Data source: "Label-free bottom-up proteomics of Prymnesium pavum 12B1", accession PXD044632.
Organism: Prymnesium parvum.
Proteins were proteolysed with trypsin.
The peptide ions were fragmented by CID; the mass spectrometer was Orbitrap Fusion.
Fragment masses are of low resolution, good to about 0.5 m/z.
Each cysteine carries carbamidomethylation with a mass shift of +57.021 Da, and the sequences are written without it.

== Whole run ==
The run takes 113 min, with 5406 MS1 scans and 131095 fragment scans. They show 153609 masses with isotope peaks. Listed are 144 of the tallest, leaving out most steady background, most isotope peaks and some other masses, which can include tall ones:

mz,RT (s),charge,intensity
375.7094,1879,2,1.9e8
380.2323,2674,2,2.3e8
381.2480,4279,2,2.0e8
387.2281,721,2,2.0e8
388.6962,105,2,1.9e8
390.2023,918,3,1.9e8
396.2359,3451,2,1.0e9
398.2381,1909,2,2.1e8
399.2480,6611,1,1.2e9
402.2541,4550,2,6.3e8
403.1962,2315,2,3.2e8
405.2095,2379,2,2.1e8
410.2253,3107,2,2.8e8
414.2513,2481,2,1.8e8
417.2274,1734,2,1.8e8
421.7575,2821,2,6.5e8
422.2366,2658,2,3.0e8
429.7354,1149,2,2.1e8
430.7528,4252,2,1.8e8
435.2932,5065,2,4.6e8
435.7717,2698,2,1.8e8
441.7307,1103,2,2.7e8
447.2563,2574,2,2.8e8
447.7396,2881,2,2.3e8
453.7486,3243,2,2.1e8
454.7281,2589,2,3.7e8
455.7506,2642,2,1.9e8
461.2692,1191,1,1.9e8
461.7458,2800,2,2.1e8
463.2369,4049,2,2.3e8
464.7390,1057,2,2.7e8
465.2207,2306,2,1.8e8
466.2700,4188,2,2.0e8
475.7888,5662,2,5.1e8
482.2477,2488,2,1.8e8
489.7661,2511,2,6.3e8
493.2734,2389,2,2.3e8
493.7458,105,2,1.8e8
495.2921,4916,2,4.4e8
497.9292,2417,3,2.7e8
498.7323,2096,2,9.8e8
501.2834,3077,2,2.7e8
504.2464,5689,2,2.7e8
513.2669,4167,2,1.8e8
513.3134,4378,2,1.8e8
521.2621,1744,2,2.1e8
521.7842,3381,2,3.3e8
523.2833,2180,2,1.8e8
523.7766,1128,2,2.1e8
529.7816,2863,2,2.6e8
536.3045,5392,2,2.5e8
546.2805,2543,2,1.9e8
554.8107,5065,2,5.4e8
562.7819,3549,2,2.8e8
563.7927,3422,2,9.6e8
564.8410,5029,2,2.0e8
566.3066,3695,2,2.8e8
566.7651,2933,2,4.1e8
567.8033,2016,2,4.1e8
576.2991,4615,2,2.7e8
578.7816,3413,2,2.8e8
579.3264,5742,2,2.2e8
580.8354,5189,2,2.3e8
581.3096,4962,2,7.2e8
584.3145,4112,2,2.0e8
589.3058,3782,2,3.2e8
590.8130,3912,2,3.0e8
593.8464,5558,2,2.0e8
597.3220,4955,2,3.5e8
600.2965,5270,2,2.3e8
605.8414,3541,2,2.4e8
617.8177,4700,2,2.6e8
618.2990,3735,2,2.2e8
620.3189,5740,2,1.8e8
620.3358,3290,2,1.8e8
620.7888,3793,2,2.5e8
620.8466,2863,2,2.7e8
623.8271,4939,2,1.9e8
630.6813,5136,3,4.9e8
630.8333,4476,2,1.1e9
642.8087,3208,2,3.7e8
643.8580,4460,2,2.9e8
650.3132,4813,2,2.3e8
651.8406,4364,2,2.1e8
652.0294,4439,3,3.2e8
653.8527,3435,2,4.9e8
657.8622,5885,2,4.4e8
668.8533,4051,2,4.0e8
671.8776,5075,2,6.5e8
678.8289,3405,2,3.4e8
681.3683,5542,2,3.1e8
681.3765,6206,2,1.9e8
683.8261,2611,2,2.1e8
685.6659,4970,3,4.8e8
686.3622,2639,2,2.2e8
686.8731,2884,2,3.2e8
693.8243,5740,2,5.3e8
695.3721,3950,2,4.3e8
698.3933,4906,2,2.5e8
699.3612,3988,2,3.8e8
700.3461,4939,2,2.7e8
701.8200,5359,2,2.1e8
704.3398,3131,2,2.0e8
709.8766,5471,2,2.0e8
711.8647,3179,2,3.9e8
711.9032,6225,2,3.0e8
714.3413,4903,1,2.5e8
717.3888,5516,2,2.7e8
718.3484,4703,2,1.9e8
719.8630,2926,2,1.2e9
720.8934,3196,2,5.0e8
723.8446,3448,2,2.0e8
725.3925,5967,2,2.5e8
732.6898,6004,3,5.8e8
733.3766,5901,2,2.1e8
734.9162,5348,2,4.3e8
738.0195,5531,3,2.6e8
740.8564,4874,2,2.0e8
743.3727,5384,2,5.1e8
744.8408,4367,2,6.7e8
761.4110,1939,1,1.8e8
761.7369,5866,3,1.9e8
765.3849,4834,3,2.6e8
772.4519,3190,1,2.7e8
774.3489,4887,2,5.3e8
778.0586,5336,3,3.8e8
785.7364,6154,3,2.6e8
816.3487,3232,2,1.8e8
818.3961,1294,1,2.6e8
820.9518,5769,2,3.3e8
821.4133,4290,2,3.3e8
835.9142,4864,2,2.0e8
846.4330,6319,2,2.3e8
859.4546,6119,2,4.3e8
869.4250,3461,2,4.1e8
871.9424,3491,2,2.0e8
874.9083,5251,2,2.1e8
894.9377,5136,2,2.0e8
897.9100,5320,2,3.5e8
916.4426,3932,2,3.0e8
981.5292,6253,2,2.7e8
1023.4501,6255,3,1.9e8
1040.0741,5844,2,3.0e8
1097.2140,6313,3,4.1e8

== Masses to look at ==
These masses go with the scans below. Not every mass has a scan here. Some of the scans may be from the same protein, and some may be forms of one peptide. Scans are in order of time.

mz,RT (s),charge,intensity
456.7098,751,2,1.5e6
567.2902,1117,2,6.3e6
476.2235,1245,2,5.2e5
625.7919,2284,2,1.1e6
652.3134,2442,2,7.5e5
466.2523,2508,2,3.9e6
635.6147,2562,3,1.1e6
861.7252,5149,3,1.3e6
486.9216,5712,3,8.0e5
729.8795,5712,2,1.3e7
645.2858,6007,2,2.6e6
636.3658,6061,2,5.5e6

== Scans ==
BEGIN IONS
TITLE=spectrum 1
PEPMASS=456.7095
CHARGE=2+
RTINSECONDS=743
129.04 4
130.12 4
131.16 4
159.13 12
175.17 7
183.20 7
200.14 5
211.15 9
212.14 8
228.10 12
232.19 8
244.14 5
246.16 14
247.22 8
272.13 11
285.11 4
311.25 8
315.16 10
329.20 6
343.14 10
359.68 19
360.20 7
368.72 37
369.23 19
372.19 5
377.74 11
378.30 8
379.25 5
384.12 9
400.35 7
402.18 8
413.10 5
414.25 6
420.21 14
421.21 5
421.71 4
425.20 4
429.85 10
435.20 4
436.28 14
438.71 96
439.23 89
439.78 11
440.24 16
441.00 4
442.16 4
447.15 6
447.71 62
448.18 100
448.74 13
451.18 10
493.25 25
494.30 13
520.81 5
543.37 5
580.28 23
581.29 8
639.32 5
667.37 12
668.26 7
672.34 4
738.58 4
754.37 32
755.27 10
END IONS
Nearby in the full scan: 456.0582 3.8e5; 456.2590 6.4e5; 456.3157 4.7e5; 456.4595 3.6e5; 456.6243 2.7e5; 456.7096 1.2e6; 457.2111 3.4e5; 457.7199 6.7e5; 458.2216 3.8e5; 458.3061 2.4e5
Hits:
1. ASSSSGGFGR | confident
Annotated peaks: 131.16 a(2), 159.13 b(2), 175.17 y(1), 228.10 b(3)-H2O, 232.19 y(2), 246.16 b(3), 315.16 b(4)-H2O, 368.72 y(8)-H2O++, 377.74 y(8)++, 379.25 y(3), 402.18 b(5)-H2O, 420.21 b(5), 436.28 y(4), 448.18 parent-H2O++, 493.25 y(5), 580.28 y(6), 581.29 y(6) isotope, 667.37 y(7), 668.26 y(7) isotope, 754.37 y(8), 755.27 y(8) isotope

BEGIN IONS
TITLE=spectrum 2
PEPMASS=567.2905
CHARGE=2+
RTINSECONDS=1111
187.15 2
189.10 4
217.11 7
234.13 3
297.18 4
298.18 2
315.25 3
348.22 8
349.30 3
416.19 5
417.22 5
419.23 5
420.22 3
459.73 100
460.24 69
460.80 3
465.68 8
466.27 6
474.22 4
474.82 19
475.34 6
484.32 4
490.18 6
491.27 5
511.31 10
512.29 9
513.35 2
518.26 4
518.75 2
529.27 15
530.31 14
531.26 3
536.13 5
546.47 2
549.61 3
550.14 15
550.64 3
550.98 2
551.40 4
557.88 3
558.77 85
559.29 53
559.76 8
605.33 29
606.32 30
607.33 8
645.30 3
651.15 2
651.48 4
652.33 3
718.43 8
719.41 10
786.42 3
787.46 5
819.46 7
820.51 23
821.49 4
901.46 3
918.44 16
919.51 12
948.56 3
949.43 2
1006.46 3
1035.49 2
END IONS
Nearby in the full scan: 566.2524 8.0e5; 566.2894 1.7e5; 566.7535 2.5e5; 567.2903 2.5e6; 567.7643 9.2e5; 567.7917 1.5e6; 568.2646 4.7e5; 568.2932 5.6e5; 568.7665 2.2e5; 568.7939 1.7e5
Hits:
1. VSQTIDAANSK | confident
Annotated peaks: 187.15 b(2), 217.11 y(2)-NH3, 234.13 y(2), 297.18 b(3)-H2O, 315.25 b(3), 348.22 y(3), 416.19 b(4), 419.23 y(4), 511.31 b(5)-H2O, 529.27 b(5), 605.33 y(6), 718.43 y(7), 786.42 b(8), 819.46 y(8)

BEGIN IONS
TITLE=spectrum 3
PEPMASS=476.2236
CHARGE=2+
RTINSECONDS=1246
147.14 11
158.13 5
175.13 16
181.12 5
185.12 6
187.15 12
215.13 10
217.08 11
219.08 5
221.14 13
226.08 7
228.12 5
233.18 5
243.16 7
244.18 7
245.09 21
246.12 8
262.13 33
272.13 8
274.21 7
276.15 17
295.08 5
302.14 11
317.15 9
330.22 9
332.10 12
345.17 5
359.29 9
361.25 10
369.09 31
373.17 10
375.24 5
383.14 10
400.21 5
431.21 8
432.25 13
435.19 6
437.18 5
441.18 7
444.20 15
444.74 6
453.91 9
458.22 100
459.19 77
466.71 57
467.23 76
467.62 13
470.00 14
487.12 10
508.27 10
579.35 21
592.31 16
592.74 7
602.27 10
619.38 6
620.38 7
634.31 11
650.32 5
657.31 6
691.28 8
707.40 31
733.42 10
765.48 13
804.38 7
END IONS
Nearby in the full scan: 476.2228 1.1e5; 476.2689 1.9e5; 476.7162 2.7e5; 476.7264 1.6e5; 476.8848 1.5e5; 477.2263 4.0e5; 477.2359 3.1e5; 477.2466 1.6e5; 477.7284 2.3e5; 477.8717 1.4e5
Hits:
1. DEGAATLM[Oxidation]K | confident
Annotated peaks: 147.14 y(1), 217.08 a(2), 228.12 b(2)-NH3, 245.09 b(2), 274.21 a(3), 276.15 y(2)-H2O, 302.14 b(3), 373.17 b(4), 444.20 b(5), 467.23 parent-H2O++, 508.27 y(4), 579.35 y(5), 650.32 y(6), 707.40 y(7)

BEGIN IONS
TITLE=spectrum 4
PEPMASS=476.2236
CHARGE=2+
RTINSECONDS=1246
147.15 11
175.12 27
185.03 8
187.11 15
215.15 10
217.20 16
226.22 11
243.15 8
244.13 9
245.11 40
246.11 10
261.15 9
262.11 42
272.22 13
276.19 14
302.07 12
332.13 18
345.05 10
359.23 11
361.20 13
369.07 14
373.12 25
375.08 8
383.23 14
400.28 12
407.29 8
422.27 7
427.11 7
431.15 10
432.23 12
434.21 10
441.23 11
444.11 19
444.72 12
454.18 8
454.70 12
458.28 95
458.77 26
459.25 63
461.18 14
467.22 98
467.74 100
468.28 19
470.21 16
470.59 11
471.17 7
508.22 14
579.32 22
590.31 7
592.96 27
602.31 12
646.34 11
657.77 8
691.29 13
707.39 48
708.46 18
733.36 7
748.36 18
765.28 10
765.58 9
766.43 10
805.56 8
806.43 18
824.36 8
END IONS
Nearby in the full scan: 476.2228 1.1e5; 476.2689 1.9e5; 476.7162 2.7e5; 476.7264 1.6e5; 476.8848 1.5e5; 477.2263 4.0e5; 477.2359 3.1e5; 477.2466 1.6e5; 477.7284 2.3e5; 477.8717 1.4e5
Same precursor as scan 3 and at about the same time. Shared peaks include scan 3's b(2), b(3), b(4), b(5), y(1), y(4), y(5) and y(7).
Hits:
1. DEGAATLM[Oxidation]K | confident
Annotated peaks: 147.15 y(1), 245.11 b(2), 276.19 y(2)-H2O, 302.07 b(3), 373.12 b(4), 407.29 y(3), 427.11 b(5)-NH3, 444.11 b(5), 467.22 parent-H2O++, 508.22 y(4), 579.32 y(5), 707.39 y(7), 708.46 y(7) isotope

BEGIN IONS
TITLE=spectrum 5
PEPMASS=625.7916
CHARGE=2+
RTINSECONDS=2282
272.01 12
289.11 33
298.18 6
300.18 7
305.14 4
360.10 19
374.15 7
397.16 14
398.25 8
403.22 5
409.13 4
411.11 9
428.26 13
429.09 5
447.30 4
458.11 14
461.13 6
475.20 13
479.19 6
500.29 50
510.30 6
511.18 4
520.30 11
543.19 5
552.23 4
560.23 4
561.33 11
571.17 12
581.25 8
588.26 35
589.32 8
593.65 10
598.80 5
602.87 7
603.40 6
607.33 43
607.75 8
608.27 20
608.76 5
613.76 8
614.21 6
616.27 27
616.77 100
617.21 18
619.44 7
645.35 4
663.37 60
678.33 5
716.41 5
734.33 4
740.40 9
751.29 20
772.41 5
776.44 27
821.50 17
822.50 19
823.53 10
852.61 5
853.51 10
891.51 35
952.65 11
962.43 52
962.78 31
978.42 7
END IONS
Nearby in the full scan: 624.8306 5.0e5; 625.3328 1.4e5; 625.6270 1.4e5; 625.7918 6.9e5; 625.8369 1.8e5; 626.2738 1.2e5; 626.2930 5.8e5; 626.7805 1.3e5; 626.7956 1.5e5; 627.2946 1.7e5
Hits:
1. CQADIYPNAAK | confident
Annotated peaks: 272.01 b(2)-NH3, 289.11 b(2) or y(3), 360.10 b(3), 403.22 y(4), 458.11 b(4)-NH3, 475.20 b(4), 500.29 y(5), 560.23 a(5), 571.17 b(5)-NH3, 588.26 b(5), 589.32 b(5) isotope, 616.77 parent-H2O++, 645.35 y(6)-H2O, 663.37 y(6), 734.33 b(6)-NH3, 751.29 b(6), 776.44 y(7), 891.51 y(8), 962.43 y(9) or b(8)

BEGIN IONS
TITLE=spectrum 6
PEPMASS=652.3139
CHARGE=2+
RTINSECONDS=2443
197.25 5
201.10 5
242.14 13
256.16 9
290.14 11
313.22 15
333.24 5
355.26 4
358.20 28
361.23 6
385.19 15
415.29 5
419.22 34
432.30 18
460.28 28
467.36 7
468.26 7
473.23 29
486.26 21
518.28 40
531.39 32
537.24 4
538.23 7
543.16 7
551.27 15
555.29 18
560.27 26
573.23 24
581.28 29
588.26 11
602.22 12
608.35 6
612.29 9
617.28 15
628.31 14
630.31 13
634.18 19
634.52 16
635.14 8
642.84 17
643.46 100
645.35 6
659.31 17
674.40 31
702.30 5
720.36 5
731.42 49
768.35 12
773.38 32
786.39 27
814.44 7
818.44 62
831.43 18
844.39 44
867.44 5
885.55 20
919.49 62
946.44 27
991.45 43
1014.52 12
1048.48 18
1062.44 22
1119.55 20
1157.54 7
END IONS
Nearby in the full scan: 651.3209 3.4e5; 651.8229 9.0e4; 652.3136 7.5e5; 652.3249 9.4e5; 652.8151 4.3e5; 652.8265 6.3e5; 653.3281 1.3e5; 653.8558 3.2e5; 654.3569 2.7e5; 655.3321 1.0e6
Hits:
1. AAVAFANGEDPNK | confident
Annotated peaks: 242.14 b(3), 313.22 b(4), 358.20 y(3), 432.30 a(5), 460.28 b(5), 473.23 y(4), 531.39 b(6), 581.28 y(11)++, 602.22 y(5), 617.28 y(12)++ or a(7), 628.31 b(7)-NH3, 643.46 parent-H2O++, 645.35 b(7), 659.31 y(6), 702.30 b(8), 773.38 y(7), 814.44 b(9)-NH3, 831.43 b(9), 844.39 y(8), 946.44 b(10), 991.45 y(9), 1062.44 y(10), 1157.54 b(12)

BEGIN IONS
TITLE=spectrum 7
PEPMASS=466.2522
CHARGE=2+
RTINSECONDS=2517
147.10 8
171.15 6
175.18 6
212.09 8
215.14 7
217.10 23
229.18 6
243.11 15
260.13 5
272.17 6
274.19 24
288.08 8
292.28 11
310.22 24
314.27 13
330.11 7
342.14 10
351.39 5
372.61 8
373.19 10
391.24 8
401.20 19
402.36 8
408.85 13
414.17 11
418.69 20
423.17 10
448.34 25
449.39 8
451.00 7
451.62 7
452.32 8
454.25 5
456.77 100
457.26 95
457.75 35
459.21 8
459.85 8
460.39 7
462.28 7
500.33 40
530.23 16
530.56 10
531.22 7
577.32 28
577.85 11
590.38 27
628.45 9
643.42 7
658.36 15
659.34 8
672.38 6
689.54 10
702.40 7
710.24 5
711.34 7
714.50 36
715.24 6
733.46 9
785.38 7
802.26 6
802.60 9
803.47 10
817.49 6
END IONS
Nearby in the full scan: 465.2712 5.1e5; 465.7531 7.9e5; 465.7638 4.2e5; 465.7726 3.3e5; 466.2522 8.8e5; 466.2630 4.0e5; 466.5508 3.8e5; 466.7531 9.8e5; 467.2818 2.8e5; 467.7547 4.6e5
Hits:
1. AGNVQAMLK | confident
Annotated peaks: 147.10 y(1), 215.14 a(3), 243.11 b(3), 260.13 y(2), 342.14 b(4), 373.19 y(3)-H2O, 391.24 y(3), 452.32 b(5)-H2O, 456.77 parent-H2O++, 462.28 y(4), 590.38 y(5), 689.54 y(6), 785.38 b(8), 803.47 y(7)

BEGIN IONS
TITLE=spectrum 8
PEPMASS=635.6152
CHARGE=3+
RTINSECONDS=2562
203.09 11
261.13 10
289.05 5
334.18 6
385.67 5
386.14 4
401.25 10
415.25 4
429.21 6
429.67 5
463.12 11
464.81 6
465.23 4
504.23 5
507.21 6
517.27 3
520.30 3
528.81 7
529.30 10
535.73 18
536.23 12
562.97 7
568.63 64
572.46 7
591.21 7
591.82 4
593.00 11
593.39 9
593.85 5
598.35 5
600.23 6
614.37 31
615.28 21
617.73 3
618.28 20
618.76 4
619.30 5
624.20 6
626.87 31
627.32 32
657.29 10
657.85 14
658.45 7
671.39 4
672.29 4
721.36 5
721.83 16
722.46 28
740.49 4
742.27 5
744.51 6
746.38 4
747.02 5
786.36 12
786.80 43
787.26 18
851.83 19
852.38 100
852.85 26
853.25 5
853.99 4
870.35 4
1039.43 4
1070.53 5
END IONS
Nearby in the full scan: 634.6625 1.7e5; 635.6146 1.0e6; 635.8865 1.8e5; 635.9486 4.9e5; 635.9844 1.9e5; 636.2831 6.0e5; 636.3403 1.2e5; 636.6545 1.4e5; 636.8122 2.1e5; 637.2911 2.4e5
Hits:
1. AMMEEEQQASRPPMNR | confident
Annotated peaks: 203.09 b(2), 289.05 y(2), 334.18 b(3), 463.12 b(4), 464.81 y(8)++, 517.27 y(4), 528.81 y(9)++, 568.63 b(10)++ or y(14)+++, 593.00 y(10)++, 614.37 y(5), 657.29 y(11)++, 721.36 b(6), 721.83 y(12)++, 786.80 y(13)++, 852.38 y(14)++

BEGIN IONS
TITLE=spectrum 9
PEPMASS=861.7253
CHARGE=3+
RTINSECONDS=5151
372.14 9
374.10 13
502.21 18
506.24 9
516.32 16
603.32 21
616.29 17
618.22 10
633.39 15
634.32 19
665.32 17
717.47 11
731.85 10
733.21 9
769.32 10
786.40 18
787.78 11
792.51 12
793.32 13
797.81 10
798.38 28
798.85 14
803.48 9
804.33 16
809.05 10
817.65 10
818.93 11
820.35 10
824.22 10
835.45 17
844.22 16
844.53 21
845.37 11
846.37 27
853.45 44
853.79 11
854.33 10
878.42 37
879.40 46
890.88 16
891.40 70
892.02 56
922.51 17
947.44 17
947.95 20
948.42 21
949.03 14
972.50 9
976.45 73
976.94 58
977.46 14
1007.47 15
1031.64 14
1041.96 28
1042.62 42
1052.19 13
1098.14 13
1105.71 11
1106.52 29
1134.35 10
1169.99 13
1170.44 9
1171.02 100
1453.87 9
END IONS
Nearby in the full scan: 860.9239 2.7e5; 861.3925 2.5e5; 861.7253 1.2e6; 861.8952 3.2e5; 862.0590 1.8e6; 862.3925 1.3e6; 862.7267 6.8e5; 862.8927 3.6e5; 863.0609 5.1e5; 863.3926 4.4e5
Hits:
1. LMEQMGLGEGSGLTKEESEAMEAR | probable
Annotated peaks: 374.10 b(3), 502.21 b(4), 506.24 y(4), 616.29 b(5)-NH3, 633.39 b(5), 769.32 y(14)++, 786.40 b(7)-NH3, 793.32 y(7), 797.81 y(15)++, 803.48 b(7), 824.22 y(23)+++, 853.45 y(16)-H2O++, 891.40 y(17)++, 922.51 y(8), 947.44 y(18)++, 972.50 b(9)-NH3, 976.45 y(19)++, 1041.96 y(20)++, 1105.71 y(21)++, 1170.44 y(22)++

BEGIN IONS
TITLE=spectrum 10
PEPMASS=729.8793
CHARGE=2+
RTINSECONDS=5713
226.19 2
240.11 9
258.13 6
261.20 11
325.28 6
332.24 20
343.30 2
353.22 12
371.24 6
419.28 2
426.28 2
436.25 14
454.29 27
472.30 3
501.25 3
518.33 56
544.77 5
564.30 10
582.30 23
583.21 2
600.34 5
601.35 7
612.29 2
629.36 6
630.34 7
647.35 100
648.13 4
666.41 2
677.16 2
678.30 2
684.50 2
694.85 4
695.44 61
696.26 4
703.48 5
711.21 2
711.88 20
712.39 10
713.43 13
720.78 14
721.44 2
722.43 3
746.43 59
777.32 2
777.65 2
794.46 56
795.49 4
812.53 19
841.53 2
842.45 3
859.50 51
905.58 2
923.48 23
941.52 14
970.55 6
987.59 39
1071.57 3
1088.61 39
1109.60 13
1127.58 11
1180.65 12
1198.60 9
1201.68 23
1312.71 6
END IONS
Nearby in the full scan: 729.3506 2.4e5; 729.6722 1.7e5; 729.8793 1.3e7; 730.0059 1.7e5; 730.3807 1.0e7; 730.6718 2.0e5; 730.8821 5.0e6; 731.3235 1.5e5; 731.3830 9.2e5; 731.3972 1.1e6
Hits:
1. EQLTQLVEWANK | confident
Annotated peaks: 240.11 b(2)-H2O, 258.13 b(2), 261.20 y(2), 332.24 y(3), 343.30 a(3), 353.22 b(3)-H2O, 371.24 b(3), 454.29 b(4)-H2O, 472.30 b(4), 501.25 y(4)-NH3, 518.33 y(4), 544.77 y(9)++, 582.30 b(5)-H2O, 600.34 b(5), 601.35 y(10)++, 629.36 y(5)-H2O, 630.34 y(5)-NH3, 647.35 y(5), 695.44 b(6)-H2O, 696.26 b(6)-H2O isotope, 713.43 b(6), 720.78 parent-H2O++, 746.43 y(6), 794.46 b(7)-H2O, 812.53 b(7), 841.53 y(7)-H2O, 842.45 y(7)-NH3, 859.50 y(7), 923.48 b(8)-H2O, 941.52 b(8), 970.55 y(8)-NH3, 987.59 y(8), 1071.57 y(9)-NH3, 1088.61 y(9), 1109.60 b(9)-H2O, 1127.58 b(9), 1180.65 b(10)-H2O, 1198.60 b(10), 1201.68 y(10)

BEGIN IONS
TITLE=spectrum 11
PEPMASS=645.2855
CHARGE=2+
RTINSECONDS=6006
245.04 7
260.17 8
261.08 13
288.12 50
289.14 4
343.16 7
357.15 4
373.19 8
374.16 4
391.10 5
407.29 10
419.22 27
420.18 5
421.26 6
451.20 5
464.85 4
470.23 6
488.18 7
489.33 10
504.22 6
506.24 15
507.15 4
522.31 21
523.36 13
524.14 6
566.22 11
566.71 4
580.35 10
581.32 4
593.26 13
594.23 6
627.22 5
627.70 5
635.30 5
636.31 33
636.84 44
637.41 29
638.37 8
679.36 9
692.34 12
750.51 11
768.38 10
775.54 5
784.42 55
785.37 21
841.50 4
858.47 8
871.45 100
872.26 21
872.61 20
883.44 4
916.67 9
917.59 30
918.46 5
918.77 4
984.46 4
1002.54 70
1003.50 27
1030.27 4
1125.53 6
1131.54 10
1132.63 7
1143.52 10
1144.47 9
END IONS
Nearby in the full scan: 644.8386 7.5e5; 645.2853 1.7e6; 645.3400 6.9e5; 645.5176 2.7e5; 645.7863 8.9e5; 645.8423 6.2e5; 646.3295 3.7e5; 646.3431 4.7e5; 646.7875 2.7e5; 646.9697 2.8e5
Hits:
1. TGEMSFDDFLK | confident
Annotated peaks: 260.17 a(3) or y(2), 288.12 b(3), 391.10 a(4), 407.29 y(3), 419.22 b(4), 420.18 b(4) isotope, 488.18 b(5)-H2O, 504.22 y(4)-H2O, 506.24 b(5), 507.15 b(5) isotope, 522.31 y(4), 566.22 y(9)++, 635.30 b(6)-H2O, 636.31 parent-H2O++, 768.38 b(7), 784.42 y(6), 785.37 y(6) isotope, 871.45 y(7), 872.26 y(7) isotope, 883.44 b(8), 984.46 y(8)-H2O, 1002.54 y(8), 1003.50 y(8) isotope, 1030.27 b(9), 1125.53 b(10)-H2O, 1131.54 y(9), 1132.63 y(9) isotope, 1143.52 b(10), 1144.47 b(10) isotope

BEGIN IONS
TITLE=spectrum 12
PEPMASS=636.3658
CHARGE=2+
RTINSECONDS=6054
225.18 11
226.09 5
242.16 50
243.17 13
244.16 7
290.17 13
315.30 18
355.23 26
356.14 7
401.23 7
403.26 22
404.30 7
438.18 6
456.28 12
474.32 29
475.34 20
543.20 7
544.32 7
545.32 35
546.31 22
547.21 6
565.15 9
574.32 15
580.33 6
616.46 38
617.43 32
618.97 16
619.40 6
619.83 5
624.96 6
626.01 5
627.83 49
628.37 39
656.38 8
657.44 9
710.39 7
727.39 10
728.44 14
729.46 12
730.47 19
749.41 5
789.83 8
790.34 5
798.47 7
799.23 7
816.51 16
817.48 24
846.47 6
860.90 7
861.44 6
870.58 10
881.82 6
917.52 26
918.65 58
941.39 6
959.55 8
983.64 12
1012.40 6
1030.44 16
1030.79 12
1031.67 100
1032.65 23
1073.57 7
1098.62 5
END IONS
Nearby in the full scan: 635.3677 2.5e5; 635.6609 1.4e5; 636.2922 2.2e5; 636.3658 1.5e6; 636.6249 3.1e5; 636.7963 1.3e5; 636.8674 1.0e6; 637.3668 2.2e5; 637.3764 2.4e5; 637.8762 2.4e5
Hits:
1. LQLTSLAAALDR | confident
Annotated peaks: 225.18 b(2)-NH3, 242.16 b(2), 290.17 y(2), 355.23 b(3), 356.14 b(3) isotope, 403.26 y(3), 404.30 y(3) isotope, 438.18 b(4)-H2O, 456.28 b(4), 474.32 y(4), 543.20 b(5), 545.32 y(5), 616.46 y(6), 656.38 b(6), 710.39 b(7)-NH3, 727.39 b(7), 729.46 y(7), 816.51 y(8), 917.52 y(9)

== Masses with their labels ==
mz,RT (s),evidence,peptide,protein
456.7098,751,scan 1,ASSSSGGFGR,Signal recognition particle SRP54 subunit M-domain domain-containing protein (A0AB34J5D7)
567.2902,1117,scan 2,VSQTIDAANSK,Plastid lipid-associated protein/fibrillin conserved domain-containing protein (A0AB34K7J2)
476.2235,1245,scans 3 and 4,DEGAATLM[Oxidation]K,Uncharacterized protein (A0AB34K3F7)
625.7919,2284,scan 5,CQADIYPNAAK,Uncharacterized protein (A0AB34K3F7)
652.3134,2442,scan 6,AAVAFANGEDPNK,Signal recognition particle SRP54 subunit M-domain domain-containing protein (A0AB34J5D7)
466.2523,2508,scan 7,AGNVQAMLK,Signal recognition particle SRP54 subunit M-domain domain-containing protein (A0AB34J5D7)
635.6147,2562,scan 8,AMMEEEQQASRPPMNR,Signal recognition particle SRP54 subunit M-domain domain-containing protein (A0AB34J5D7)
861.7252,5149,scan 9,LMEQMGLGEGSGLTKEESEAMEAR,Signal recognition particle SRP54 subunit M-domain domain-containing protein (A0AB34J5D7)
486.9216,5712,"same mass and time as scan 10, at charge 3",EQLTQLVEWANK,Aminotransferase class I/classII large domain-containing protein (A0AB34JX97)
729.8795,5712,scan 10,EQLTQLVEWANK,Aminotransferase class I/classII large domain-containing protein (A0AB34JX97)
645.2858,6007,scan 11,TGEMSFDDFLK,Signal recognition particle SRP54 subunit M-domain domain-containing protein (A0AB34J5D7)
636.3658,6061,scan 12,LQLTSLAAALDR,Plastid lipid-associated protein/fibrillin conserved domain-containing protein (A0AB34K7J2)

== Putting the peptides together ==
- Scans 1, 6, 7, 8, 9 and 11: 6 peptides of Signal recognition particle SRP54 subunit M-domain domain-containing protein (AB1Y20_005042, A0AB34J5D7). These scans cover residues 47-70, 73-83, 91-99, 184-196, 199-214 and 227-236 of its 237 residues.
- Scans 2 and 12: 2 peptides of Plastid lipid-associated protein/fibrillin conserved domain-containing protein (AB1Y20_001376, A0AB34K7J2). These scans cover residues 47-58 and 158-168 of its 306 residues.
- Scans 3, 4 and 5: 2 peptides of Uncharacterized protein (AB1Y20_009172, A0AB34K3F7). These scans cover residues 154-164 and 264-272 of its 311 residues.